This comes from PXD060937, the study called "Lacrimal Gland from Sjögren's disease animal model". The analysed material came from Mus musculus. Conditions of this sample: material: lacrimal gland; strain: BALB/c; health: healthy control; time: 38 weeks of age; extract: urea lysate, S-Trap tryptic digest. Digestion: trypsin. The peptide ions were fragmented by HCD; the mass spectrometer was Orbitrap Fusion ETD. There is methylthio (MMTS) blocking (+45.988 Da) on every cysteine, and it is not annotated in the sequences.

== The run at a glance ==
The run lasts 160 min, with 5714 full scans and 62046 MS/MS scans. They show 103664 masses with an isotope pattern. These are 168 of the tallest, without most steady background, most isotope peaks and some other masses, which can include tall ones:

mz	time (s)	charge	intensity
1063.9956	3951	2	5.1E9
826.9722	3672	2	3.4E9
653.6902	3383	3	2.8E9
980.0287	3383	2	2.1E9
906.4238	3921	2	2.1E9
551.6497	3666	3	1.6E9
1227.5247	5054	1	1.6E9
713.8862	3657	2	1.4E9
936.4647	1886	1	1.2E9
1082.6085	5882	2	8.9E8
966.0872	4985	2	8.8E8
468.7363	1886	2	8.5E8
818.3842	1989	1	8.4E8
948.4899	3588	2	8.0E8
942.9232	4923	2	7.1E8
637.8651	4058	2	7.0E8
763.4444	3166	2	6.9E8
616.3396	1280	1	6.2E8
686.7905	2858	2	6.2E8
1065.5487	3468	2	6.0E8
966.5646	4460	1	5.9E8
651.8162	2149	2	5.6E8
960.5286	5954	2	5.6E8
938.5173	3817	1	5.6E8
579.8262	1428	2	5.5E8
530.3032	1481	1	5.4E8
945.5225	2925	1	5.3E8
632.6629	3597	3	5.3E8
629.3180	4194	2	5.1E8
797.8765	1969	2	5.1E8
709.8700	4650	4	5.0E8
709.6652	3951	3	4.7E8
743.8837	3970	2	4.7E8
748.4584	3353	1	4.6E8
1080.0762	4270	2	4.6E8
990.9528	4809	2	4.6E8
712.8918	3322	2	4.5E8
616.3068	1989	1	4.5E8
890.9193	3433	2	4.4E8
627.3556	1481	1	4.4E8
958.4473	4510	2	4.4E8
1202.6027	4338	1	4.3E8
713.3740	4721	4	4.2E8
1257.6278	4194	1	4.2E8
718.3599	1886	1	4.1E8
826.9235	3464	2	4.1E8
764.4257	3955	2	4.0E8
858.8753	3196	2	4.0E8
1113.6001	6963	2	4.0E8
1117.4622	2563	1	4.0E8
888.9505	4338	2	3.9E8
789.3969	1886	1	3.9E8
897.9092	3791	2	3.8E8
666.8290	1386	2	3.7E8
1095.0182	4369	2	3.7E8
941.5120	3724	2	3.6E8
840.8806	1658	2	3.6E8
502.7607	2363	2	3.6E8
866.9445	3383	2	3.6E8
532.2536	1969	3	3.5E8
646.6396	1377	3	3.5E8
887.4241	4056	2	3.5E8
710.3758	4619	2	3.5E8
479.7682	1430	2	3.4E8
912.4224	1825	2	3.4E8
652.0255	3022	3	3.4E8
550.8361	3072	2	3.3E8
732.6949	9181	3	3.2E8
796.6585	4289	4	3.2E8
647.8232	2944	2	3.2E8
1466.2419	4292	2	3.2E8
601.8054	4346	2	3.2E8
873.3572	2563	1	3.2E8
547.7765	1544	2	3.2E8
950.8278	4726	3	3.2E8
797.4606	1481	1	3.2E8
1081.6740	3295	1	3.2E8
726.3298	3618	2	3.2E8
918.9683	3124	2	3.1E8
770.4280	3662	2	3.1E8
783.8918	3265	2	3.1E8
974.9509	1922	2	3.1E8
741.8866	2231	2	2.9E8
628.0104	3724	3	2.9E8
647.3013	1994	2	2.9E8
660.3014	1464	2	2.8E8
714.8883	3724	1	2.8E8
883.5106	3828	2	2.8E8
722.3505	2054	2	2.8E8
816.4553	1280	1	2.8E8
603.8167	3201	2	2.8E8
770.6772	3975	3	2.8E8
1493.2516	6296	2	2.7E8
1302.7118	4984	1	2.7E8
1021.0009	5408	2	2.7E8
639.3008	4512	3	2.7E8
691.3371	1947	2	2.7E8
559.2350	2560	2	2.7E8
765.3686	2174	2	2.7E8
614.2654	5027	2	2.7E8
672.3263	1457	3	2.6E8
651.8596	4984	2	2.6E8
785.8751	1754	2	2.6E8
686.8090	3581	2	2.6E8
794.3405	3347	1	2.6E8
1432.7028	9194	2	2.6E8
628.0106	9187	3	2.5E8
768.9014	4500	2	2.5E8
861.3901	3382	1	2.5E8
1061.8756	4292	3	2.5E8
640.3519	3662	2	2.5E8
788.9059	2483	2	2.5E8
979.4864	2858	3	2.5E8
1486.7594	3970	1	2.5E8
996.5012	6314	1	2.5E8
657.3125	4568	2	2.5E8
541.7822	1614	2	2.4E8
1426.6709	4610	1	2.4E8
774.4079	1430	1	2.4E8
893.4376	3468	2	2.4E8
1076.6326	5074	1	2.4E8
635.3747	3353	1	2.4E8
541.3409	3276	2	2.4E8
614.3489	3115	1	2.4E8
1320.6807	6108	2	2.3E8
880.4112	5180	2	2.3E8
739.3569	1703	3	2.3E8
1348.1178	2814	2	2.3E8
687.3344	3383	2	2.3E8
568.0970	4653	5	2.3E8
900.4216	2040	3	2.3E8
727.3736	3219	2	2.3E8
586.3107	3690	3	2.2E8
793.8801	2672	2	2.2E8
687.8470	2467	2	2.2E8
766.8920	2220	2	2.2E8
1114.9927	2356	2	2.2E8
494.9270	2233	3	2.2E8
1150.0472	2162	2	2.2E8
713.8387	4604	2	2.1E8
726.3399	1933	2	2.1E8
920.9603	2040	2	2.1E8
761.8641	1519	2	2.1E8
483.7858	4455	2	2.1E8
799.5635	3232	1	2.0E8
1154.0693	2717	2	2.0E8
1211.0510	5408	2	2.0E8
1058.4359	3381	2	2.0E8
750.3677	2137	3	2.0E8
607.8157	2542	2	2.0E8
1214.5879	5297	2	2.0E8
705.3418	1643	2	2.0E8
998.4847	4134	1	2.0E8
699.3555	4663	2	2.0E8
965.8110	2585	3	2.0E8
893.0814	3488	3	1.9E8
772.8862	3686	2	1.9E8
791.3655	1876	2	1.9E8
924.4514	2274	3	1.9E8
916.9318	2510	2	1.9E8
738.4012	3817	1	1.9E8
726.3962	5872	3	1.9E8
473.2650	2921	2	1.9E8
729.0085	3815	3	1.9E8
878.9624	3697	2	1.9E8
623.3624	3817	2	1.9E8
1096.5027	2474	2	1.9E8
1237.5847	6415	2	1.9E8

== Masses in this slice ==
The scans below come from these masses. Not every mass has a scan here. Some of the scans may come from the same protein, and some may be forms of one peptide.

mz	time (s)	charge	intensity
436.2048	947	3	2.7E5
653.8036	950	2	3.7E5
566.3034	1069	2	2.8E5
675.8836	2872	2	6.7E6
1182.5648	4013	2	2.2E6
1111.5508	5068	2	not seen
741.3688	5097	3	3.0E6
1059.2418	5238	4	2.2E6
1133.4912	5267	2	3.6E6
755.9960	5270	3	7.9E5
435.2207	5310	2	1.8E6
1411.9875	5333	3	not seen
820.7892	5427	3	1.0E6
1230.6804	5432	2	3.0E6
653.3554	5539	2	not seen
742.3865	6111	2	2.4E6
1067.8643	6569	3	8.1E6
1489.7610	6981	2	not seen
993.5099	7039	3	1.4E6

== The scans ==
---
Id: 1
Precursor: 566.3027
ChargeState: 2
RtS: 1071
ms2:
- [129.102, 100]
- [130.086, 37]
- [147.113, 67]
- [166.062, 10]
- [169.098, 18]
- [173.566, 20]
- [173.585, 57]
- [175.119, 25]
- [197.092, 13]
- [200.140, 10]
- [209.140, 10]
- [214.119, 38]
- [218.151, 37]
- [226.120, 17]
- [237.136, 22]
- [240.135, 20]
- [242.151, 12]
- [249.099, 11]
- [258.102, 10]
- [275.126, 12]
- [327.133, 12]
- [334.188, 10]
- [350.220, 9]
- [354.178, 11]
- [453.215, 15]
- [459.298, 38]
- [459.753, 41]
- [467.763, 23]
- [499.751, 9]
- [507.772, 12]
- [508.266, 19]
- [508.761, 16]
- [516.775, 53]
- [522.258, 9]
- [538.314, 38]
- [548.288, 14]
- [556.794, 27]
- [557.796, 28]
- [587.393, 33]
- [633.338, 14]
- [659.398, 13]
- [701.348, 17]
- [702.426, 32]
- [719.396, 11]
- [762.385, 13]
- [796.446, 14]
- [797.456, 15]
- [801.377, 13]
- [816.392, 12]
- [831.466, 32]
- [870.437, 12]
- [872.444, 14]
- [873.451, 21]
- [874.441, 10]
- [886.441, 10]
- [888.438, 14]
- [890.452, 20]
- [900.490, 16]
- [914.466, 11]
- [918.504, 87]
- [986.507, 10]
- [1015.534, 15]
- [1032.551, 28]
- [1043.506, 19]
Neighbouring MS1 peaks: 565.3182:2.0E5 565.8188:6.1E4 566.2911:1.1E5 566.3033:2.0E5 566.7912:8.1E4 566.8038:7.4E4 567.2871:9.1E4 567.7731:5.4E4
Best match: VNSEDKGALAK (0.99)
Protein: Large ribosomal subunit protein eL8 (Rpl7a, P12970)
Assignments:
  129.102 y1-H2O
  918.504 y9
  147.113 y1
  516.775 y10++
  459.753 y9++
  459.298 y5
  214.119 b2
  130.086 y1-NH3
  218.151 y2
  587.393 y6
  831.466 y8
  702.426 y7
  1032.551 y10
  557.796 precursor-NH3++
  508.266 y10-NH3++
  900.490 y9-H2O
  1015.534 y10-NH3
  197.092 b2-NH3
  801.377 b8
  507.772 y10-H2O++
  242.151 internal GAL
  914.466 b9
  200.140 y2-H2O

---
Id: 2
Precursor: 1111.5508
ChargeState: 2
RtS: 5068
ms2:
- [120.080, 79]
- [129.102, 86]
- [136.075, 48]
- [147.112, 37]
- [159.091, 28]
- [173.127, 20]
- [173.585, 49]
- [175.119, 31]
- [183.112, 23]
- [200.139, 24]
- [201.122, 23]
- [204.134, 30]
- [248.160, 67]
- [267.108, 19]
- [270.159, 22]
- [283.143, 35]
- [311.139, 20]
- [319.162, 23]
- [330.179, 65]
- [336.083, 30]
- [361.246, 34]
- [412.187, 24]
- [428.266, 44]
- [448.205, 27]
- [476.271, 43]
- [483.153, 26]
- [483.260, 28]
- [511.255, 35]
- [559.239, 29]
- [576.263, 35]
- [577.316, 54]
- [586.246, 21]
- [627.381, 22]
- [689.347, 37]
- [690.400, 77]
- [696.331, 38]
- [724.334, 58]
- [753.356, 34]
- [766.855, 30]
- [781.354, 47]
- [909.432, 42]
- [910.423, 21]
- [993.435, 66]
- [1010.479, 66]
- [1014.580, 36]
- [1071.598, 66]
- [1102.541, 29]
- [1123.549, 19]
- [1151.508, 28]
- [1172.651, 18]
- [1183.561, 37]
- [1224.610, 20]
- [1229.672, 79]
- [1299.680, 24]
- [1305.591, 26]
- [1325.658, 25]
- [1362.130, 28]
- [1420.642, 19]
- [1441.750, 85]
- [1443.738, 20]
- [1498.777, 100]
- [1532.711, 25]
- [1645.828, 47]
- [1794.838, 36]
Best match: KIWCFGPDGTGPNILTDITK (0.99)
Protein: Elongation factor 2 (Eef2, P58252)
Assignments:
  1498.777 y15
  129.102 y1-H2O
  1441.750 y14
  1229.672 y12
  120.080 Imm-F
  690.400 y6
  248.160 y2
  1071.598 y10
  993.435 b8
  724.334 b5
  577.316 y5
  781.354 b6
  1645.828 y16
  428.266 b3
  476.271 y4
  696.331 a5
  147.112 y1
  1794.838 y17
  1014.580 y9
  576.263 b10++
  753.356 a6
  361.246 y3
  336.083 internal WC
  766.855 b14++
  1102.541 precursor-H2O++
  1151.508 b10
  159.091 Imm-W
  1305.591 b12
  483.153 internal WCF
  1532.711 b14
  1172.651 y11

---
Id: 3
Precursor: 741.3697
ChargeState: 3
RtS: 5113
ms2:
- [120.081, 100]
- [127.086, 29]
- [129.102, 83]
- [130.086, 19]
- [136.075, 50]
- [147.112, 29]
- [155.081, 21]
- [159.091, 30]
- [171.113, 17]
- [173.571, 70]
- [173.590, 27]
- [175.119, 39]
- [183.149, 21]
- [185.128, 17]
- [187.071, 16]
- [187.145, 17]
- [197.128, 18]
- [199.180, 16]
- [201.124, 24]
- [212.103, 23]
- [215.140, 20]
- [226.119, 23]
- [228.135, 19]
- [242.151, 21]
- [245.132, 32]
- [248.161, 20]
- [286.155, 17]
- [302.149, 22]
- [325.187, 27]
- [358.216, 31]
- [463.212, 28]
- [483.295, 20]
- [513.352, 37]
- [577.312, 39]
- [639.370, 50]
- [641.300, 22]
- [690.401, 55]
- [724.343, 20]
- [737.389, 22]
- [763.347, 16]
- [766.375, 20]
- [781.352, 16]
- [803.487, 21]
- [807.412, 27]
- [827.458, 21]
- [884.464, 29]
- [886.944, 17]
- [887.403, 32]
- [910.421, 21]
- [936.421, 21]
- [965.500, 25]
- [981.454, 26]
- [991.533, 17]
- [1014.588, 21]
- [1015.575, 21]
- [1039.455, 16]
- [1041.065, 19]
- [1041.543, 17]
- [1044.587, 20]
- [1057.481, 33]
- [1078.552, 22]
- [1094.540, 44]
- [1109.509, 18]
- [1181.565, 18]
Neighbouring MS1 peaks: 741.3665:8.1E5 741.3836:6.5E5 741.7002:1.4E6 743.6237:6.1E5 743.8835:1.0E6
The same neutral mass as scan 2, in a different charge state. The peaks in common include scan 2's b5, b6, y1, y2, y5, y6 and y9.
Best match: KIWCFGPDGTGPNILTDITK (0.90)
Protein: Elongation factor 2 (Eef2, P58252)
Assignments:
  120.081 Imm-F
  129.102 y1-H2O
  690.401 y6
  577.312 y5
  159.091 Imm-W
  147.112 y1
  325.187 internal PNI
  302.149 internal FGP
  1014.588 y9
  803.487 y7
  724.343 b5
  248.161 y2
  130.086 y1-NH3
  781.352 b6
  763.347 b6-H2O

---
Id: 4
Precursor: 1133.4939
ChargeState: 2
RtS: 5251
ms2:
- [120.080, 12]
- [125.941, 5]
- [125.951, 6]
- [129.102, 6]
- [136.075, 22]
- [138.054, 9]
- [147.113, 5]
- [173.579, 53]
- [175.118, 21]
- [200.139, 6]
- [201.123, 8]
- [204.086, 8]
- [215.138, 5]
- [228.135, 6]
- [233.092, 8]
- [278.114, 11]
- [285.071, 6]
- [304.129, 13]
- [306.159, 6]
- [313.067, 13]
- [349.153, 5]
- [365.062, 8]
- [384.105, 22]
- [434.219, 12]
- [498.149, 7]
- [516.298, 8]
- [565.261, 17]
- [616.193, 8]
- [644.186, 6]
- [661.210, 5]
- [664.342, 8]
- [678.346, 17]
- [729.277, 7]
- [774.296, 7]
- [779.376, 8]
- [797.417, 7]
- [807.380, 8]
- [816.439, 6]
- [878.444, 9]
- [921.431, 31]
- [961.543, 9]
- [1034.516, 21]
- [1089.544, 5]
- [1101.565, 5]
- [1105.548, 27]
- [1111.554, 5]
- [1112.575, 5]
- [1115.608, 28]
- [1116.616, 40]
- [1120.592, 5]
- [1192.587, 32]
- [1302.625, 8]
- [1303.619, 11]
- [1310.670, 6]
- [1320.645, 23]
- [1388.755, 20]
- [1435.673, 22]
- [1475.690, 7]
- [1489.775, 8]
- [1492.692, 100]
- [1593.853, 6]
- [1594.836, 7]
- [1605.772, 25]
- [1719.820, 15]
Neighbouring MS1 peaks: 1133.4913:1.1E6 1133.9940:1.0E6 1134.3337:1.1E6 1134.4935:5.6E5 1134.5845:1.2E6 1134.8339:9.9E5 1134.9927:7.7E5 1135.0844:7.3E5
Best match: YCAYNIGDQSAINELMQMR (0.99)
Protein: Signal recognition particle subunit SRP68 (Srp68, Q8BMA6)
Assignments:
  1492.692 y13
  1192.587 y10
  921.431 y7
  1105.548 y9
  1605.772 y14
  1320.645 y11
  1435.673 y12
  384.105 b3
  136.075 Imm-Y
  1034.516 y8
  175.118 y1
  565.261 y4
  678.346 y5
  1719.820 y15
  313.067 b2
  434.219 y3
  278.114 internal YN
  1303.619 y11-NH3
  1302.625 y11-H2O
  807.380 y6
  774.296 b6
  498.149 internal CAYN
  285.071 a2
  306.159 y2
  200.139 internal NI-CO
  644.186 b5-NH3
  228.135 internal NI
  349.153 internal AYN
  661.210 b5

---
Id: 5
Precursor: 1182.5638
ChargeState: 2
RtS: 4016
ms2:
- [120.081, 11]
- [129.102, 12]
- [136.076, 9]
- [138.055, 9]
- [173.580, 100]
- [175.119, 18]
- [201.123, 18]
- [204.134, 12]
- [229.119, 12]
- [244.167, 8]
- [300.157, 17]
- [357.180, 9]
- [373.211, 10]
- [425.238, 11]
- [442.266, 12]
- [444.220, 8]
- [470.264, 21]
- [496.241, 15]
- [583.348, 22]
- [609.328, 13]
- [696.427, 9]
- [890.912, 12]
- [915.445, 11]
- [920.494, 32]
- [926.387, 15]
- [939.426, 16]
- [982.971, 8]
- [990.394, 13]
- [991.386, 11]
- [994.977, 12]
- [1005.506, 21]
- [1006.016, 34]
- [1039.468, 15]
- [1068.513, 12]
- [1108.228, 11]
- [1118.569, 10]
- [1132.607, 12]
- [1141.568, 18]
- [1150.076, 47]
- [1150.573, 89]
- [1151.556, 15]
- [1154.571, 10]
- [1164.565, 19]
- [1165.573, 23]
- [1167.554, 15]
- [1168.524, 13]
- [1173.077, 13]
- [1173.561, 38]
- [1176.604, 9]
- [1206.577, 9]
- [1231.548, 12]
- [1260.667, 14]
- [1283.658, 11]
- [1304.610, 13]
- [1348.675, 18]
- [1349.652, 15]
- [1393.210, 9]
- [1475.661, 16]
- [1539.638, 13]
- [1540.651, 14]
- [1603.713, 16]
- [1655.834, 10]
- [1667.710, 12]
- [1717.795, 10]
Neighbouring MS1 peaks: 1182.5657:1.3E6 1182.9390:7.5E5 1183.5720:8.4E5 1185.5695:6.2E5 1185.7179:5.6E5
Best match: LGEVALLQGNHQIVEM(ox)CYQR via the M+1 peak (0.99)
Protein: Coatomer subunit alpha (Copa, Q8CIE6)
Assignments:
  1150.573 precursor-CH4SO++ isotope
  1150.076 precursor-CH4SO++
  1173.561 precursor-NH3++
  583.348 b6
  470.264 b5
  175.119 y1
  300.157 b3
  1475.661 y12-CH4SO
  1603.713 y13-CH4SO
  926.387 y7-CH4SO
  1039.468 y8-CH4SO
  1540.651 y12 isotope
  1260.667 b12
  1173.077 precursor-H2O++
  1539.638 y12
  990.394 y7
  442.266 a5
  1132.607 b11
  1667.710 y13
  1231.548 y9
  890.912 y14++
  357.180 internal GEVA
  696.427 b7
  136.076 Imm-Y
  982.971 y16++

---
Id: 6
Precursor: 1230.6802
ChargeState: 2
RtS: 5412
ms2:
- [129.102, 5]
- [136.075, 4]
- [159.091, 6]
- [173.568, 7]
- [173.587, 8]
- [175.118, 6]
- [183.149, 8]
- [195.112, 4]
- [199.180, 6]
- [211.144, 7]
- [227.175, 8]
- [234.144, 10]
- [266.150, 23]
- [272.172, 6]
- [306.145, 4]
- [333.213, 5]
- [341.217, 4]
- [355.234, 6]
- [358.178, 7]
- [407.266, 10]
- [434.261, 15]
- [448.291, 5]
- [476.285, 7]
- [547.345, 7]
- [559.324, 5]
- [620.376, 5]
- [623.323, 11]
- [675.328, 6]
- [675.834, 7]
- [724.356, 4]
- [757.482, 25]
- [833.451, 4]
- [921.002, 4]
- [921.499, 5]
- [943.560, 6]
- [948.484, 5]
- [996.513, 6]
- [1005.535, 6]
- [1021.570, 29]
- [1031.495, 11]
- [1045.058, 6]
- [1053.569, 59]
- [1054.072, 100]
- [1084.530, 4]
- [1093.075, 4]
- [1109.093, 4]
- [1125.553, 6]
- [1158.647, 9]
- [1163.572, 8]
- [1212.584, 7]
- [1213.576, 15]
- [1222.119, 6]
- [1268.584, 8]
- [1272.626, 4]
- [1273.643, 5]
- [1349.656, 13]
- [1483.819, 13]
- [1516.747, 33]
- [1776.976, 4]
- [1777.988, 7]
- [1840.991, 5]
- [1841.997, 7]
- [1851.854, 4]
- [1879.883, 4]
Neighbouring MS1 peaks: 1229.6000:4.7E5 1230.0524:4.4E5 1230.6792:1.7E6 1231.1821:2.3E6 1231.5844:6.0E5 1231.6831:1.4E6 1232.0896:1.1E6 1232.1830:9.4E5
Best match: LLQPPAPIM(ox)PLDTNWPLLTVSK (0.99)
Protein: Coatomer subunit alpha (Copa, Q8CIE6)
Assignments:
  1054.072 y19++ isotope
  1053.569 y19++
  1021.570 y19-CH4SO++
  757.482 y7
  266.150 internal PPA
  434.261 y4
  1483.819 y13
  623.323 internal PPAPIM(ox)
  234.144 y2
  1158.647 y10
  227.175 b2
  358.178 internal PIM(ox)
  547.345 y5
  1841.997 y16 isotope
  476.285 internal PPAPI
  159.091 Imm-W
  199.180 a2
  355.234 b3
  1045.058 y19-NH3++
  943.560 y8
  1840.991 y16
  620.376 b6
  333.213 y3
  921.499 y16++ isotope
  129.102 y1-H2O
  1109.093 y20-NH3++
  921.002 y16++

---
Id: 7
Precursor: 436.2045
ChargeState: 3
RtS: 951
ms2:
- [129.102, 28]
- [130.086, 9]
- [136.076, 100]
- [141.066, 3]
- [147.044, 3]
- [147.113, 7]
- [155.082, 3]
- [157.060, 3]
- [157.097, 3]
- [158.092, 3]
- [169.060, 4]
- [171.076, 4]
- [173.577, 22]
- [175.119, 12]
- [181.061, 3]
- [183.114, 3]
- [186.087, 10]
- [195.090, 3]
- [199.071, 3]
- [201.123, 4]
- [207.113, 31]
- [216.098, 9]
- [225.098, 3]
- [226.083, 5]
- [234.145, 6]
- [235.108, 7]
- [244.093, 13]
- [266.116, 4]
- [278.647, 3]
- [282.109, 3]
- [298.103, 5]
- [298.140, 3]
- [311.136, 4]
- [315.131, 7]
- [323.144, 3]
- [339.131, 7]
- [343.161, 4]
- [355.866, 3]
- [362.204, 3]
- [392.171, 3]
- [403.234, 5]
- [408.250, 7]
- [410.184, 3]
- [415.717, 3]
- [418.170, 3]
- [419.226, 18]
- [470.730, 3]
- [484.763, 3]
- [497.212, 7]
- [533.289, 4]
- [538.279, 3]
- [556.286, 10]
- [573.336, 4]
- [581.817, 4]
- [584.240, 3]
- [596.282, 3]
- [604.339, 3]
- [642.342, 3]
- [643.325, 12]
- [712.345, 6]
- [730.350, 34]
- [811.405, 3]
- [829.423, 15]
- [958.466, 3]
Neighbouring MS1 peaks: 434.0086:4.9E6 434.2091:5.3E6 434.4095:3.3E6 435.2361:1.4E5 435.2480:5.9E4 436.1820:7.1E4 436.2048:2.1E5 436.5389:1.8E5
Best match: YANEVSSHGGASK (0.99)
Protein: Signal recognition particle subunit SRP68 (Srp68, Q8BMA6)
Assignments:
  136.076 Imm-Y
  730.350 y8
  207.113 a2
  129.102 y1-H2O
  419.226 y5
  829.423 y9
  244.093 internal NE
  643.325 y7
  186.087 internal AN
  556.286 y6
  216.098 internal GAS
  130.086 y1-NH3
  235.108 b2
  147.113 y1
  315.131 internal ANE
  234.145 y2
  712.345 y8-H2O
  226.083 internal NE-H2O
  343.161 internal NEV
  195.090 internal HG
  278.647 y6++
  362.204 y4
  958.466 y10
  225.098 internal SH
  811.405 y9-H2O
  158.092 internal AN-CO
  470.730 y10-H2O++
  538.279 y6-H2O

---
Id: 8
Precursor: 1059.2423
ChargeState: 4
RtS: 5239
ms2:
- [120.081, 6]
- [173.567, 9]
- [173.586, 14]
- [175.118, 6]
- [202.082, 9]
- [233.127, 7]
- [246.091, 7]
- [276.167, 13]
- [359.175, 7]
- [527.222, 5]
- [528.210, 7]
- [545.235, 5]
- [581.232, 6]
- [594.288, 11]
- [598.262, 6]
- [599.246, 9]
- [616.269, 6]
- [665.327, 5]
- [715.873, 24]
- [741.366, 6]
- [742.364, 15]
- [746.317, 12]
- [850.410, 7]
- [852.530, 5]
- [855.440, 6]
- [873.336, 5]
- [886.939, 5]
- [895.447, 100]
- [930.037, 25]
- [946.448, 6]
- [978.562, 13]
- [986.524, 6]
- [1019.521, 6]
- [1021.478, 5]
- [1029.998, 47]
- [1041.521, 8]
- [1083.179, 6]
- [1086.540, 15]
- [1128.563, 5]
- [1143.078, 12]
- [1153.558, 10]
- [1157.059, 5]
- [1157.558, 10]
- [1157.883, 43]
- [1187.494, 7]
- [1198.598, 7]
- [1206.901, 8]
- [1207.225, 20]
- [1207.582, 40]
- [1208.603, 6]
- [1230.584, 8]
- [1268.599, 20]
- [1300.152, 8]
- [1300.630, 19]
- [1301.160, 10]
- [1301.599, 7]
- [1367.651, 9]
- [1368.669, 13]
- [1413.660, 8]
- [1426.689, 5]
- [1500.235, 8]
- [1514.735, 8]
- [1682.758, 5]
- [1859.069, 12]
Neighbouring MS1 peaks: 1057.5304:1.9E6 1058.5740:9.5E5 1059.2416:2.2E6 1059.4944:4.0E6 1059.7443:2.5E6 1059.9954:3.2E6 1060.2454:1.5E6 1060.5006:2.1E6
Best match: SNTGGQAFPQCVFDHWQILPGDPFDNSSRPSQVVAETR (0.90)
Protein: Elongation factor 2 (Eef2, P58252)
Assignments:
  895.447 y16++
  1029.998 y19++
  1157.883 y30+++
  715.873 y13++
  1207.225 y31+++ isotope
  1086.540 y20++
  1368.669 y24++
  276.167 y2
  1143.078 y21++
  746.317 b8-NH3
  599.246 b7-NH3
  202.082 b2
  1206.901 y31+++
  1230.584 y32+++
  1300.152 y23++
  1198.598 y22-NH3++
  528.210 b6-NH3
  616.269 b7
  175.118 y1
  986.524 y9
  120.081 Imm-F
  598.262 b7-H2O
  1021.478 y19-NH3++
  527.222 b6-H2O
  886.939 y16-NH3++
  545.235 b6

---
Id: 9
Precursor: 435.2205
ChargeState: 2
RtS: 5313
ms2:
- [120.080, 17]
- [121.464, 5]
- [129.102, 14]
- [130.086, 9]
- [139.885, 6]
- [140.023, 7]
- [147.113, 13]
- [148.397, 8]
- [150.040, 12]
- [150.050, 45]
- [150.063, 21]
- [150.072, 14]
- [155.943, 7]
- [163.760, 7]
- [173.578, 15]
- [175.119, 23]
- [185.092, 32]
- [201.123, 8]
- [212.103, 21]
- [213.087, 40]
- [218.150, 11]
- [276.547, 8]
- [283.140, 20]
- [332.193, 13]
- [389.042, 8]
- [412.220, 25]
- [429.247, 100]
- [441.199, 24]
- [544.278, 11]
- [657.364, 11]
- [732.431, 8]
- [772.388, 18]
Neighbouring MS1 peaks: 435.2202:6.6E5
Best match: PDIDPNAK (0.99)
Protein: Coatomer subunit alpha (Copa, Q8CIE6)
Assignments:
  429.247 y4
  213.087 b2
  185.092 a2
  412.220 y4-NH3
  441.199 b4
  212.103 internal PN
  283.140 internal PNA
  772.388 y7
  129.102 y1-H2O
  147.113 y1
  332.193 y3
  657.364 y6
  218.150 y2
  544.278 y5
  130.086 y1-NH3
  201.123 y2-NH3

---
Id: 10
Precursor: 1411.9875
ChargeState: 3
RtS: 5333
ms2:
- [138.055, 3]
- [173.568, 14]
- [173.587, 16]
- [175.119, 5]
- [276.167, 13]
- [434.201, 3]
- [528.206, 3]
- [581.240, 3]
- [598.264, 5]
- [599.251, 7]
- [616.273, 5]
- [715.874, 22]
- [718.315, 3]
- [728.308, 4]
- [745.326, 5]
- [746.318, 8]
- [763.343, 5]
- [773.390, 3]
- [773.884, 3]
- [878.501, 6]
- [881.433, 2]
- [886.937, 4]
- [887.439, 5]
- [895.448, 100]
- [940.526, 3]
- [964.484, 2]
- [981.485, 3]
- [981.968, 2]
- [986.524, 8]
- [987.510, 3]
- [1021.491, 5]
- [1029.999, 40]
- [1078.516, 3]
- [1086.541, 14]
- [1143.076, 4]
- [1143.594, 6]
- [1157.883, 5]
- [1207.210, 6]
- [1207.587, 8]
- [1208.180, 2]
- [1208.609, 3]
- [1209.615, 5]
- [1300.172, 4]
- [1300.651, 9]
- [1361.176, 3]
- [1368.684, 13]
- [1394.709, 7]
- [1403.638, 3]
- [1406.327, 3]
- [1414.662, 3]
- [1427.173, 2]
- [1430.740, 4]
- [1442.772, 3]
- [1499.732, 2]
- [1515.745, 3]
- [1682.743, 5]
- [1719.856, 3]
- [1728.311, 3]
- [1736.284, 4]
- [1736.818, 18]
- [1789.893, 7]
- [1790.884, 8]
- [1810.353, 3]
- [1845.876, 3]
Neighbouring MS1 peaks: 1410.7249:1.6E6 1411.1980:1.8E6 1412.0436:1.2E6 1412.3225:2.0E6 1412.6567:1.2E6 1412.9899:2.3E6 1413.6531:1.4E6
Same neutral mass as scan 8, at another charge, but 2 min later. Shared peaks include that scan's y9, y13++, y16++, y19++, y20++, y21++, y23++ and y24++.
Best match: SNTGGQAFPQCVFDHWQILPGDPFDNSSRPSQVVAETR (0.90)
Protein: Elongation factor 2 (Eef2, P58252)
Assignments:
  895.448 y16++
  1029.999 y19++
  715.874 y13++
  1086.541 y20++
  276.167 y2
  1368.684 y24++
  746.318 b8-NH3
  1790.884 y16 isotope
  986.524 y9
  599.251 b7-NH3
  1789.893 y16
  887.439 y16-NH3++ isotope
  616.273 b7
  175.119 y1
  763.343 b8
  598.264 b7-H2O
  745.326 b8-H2O
  1021.491 y19-NH3++
  1300.172 y23++
  886.937 y16-NH3++
  1143.076 y21++
  1430.740 y13
  1406.327 precursor-NH3+++
  773.390 y14++
  981.485 y18++
  528.206 b6-NH3
  1499.732 y26++

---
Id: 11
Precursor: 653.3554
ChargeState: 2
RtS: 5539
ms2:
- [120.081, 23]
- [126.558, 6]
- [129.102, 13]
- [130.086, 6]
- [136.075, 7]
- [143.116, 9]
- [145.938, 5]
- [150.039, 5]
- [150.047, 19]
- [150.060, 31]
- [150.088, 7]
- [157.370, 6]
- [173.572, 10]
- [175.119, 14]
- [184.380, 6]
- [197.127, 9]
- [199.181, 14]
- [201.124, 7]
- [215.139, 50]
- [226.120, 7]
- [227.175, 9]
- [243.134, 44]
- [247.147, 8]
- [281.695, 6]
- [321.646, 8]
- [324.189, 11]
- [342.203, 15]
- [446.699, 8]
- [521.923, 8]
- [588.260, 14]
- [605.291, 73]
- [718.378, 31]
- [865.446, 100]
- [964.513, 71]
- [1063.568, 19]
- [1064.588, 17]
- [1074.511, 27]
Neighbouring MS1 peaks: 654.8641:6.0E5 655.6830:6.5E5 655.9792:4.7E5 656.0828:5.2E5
Best match: ELVVFLPALCR (0.99)
Protein: Large ribosomal subunit protein eL8 (Rpl7a, P12970)
Assignments:
  865.446 y7
  605.291 y5
  964.513 y8
  215.139 a2
  243.134 b2
  718.378 y6
  120.081 Imm-F
  342.203 b3
  588.260 y5-NH3
  175.119 y1
  324.189 b3-H2O
  247.147 internal VF

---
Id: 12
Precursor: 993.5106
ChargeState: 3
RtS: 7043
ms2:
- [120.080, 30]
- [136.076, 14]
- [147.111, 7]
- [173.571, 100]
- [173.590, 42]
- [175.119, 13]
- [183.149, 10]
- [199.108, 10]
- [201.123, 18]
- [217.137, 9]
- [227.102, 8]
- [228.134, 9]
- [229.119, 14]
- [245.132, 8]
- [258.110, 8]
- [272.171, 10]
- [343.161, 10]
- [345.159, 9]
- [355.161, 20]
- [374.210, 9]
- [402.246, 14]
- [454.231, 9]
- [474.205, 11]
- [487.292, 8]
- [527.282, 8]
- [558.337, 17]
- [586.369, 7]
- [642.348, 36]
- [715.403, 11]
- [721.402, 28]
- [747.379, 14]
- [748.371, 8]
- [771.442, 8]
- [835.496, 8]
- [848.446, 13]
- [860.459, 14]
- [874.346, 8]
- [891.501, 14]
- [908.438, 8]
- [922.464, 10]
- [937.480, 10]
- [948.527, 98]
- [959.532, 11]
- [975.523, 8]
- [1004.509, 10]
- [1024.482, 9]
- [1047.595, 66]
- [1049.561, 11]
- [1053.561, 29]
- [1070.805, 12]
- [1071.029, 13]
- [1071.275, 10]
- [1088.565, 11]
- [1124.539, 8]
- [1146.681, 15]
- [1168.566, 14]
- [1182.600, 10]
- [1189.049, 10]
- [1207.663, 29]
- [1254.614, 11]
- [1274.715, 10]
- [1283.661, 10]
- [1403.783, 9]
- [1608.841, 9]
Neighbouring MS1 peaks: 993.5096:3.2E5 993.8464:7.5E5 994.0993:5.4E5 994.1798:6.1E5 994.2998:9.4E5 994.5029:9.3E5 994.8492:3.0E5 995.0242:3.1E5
Best match: LMEPIYLVEIQCPEQVVGGIYGVLNR (0.99)
Protein: Elongation factor 2 (Eef2, P58252)
Assignments:
  948.527 y9
  1047.595 y10
  721.402 y6
  355.161 internal PEQ
  558.337 y5
  1146.681 y11
  891.501 y8
  747.379 b6
  860.459 b7
  402.246 y3
  136.076 Imm-Y
  175.119 y1
  1088.565 b9
  959.532 b8
  715.403 internal PIYLVE
  1274.715 y12
  937.480 y17-NH3++
  454.231 internal PEQV
  374.210 internal PIY
  1403.783 y13
  228.134 internal GGI
  217.137 a2
  245.132 b2
  487.292 internal PIYL

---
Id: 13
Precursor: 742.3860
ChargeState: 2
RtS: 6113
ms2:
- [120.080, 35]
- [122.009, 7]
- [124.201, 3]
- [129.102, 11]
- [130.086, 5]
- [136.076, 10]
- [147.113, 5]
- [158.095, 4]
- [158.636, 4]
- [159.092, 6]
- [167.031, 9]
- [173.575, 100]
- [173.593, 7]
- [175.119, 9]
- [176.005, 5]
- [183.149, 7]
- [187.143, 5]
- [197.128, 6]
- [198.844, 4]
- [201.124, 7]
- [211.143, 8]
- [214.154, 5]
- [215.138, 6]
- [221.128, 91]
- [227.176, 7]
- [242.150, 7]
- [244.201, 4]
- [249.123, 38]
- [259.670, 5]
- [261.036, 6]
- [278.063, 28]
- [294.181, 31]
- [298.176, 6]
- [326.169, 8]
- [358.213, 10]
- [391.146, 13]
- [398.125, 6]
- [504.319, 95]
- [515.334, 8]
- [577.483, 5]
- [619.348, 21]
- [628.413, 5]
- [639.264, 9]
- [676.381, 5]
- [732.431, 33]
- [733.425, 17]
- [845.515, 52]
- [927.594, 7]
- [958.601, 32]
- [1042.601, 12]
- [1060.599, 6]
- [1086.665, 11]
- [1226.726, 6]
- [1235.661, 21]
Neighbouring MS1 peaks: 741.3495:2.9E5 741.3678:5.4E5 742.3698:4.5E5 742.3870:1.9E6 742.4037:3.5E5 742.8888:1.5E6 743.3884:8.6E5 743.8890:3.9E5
Best match: TFCQLILDPIFK (0.99)
Protein: Elongation factor 2 (Eef2, P58252)
Assignments:
  504.319 y4
  221.128 a2
  845.515 y7
  249.123 b2
  120.080 Imm-F
  732.431 y6
  958.601 y8
  294.181 y2
  278.063 internal CQ
  1235.661 y10
  619.348 y5
  391.146 internal CQL
  129.102 y1-H2O
  1086.665 y9
  358.213 internal PIF
  639.264 b5
  211.143 internal PI
  183.149 internal PI-CO
  227.176 internal LI
  242.150 internal QL
  398.125 b3
  214.154 internal QL-CO
  130.086 y1-NH3
  147.113 y1

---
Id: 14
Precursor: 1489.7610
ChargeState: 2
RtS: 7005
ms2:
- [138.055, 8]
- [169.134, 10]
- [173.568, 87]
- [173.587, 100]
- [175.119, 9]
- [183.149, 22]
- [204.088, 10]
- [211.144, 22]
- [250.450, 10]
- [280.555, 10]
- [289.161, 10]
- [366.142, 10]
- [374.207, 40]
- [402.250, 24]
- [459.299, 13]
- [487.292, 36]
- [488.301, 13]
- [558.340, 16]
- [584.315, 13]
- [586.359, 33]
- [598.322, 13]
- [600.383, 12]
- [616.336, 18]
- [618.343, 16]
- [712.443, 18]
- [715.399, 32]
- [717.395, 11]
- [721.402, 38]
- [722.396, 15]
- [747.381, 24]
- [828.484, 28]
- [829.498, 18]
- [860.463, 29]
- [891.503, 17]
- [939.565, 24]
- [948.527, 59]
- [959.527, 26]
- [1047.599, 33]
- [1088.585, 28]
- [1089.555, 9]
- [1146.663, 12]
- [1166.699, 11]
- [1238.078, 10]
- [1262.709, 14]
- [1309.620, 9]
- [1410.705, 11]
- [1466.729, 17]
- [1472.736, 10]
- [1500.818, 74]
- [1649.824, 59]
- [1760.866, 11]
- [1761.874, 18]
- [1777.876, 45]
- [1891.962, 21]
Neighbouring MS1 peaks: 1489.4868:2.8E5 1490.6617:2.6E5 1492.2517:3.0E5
The same neutral mass as scan 12, in a different charge state. Recurring here: scan 12's y1, y3, y5, y6, y8, y9, y10 and y11.
Best match: LMEPIYLVEIQCPEQVVGGIYGVLNR (0.99)
Protein: Elongation factor 2 (Eef2, P58252)
Assignments:
  1500.818 y14
  1649.824 y15
  948.527 y9
  1777.876 y16
  374.207 internal PIY
  721.402 y6
  487.292 internal PIYL
  1047.599 y10
  586.359 internal PIYLV
  860.463 b7
  1088.585 b9
  959.527 b8
  402.250 y3
  747.381 b6
  183.149 internal PI-CO
  211.144 internal PI
  1761.874 y16-NH3 isotope
  891.503 y8
  558.340 y5
  584.315 b5
  1146.663 y11
  1760.866 y16-NH3
  289.161 y2
  175.119 y1

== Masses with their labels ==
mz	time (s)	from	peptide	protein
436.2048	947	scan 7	YANEVSSHGGASK	Srp68
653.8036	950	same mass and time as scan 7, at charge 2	YANEVSSHGGASK	Srp68
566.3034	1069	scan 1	VNSEDKGALAK	Rpl7a
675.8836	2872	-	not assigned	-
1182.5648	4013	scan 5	LGEVALLQGNHQIVEM(ox)CYQR via the M+1 peak	Copa
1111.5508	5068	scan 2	KIWCFGPDGTGPNILTDITK	Eef2
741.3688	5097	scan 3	KIWCFGPDGTGPNILTDITK	Eef2
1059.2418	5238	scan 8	SNTGGQAFPQCVFDHWQILPGDPFDNSSRPSQVVAETR	Eef2
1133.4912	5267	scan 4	YCAYNIGDQSAINELMQMR	Srp68
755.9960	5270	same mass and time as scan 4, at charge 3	YCAYNIGDQSAINELMQMR	Srp68
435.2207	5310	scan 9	PDIDPNAK	Copa
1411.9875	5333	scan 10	SNTGGQAFPQCVFDHWQILPGDPFDNSSRPSQVVAETR	Eef2
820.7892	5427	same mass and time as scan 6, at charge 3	LLQPPAPIM(ox)PLDTNWPLLTVSK	Copa
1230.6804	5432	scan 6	LLQPPAPIM(ox)PLDTNWPLLTVSK	Copa
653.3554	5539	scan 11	ELVVFLPALCR	Rpl7a
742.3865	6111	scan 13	TFCQLILDPIFK	Eef2
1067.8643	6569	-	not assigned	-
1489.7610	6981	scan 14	LMEPIYLVEIQCPEQVVGGIYGVLNR	Eef2
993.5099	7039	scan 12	LMEPIYLVEIQCPEQVVGGIYGVLNR	Eef2

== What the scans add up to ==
- Scans 1 and 11: 2 peptides of Large ribosomal subunit protein eL8 (Rpl7a, P12970). These scans cover residues 165-175 and 207-217 of its 266 residues.
- Scans 2, 3, 8, 10, 12, 13 and 14: 4 peptides of Elongation factor 2 (Eef2, P58252). These scans cover residues 288-299, 648-667, 740-765 and 802-839 of its 858 residues.
- Scans 4 and 7: 2 peptides of Signal recognition particle subunit SRP68 (Srp68, Q8BMA6). These scans cover residues 245-263 and 491-503 of its 625 residues.
- Scans 5, 6 and 9: 3 peptides of Coatomer subunit alpha (Copa, Q8CIE6). These scans cover residues 677-696 and 786-815 of its 1224 residues.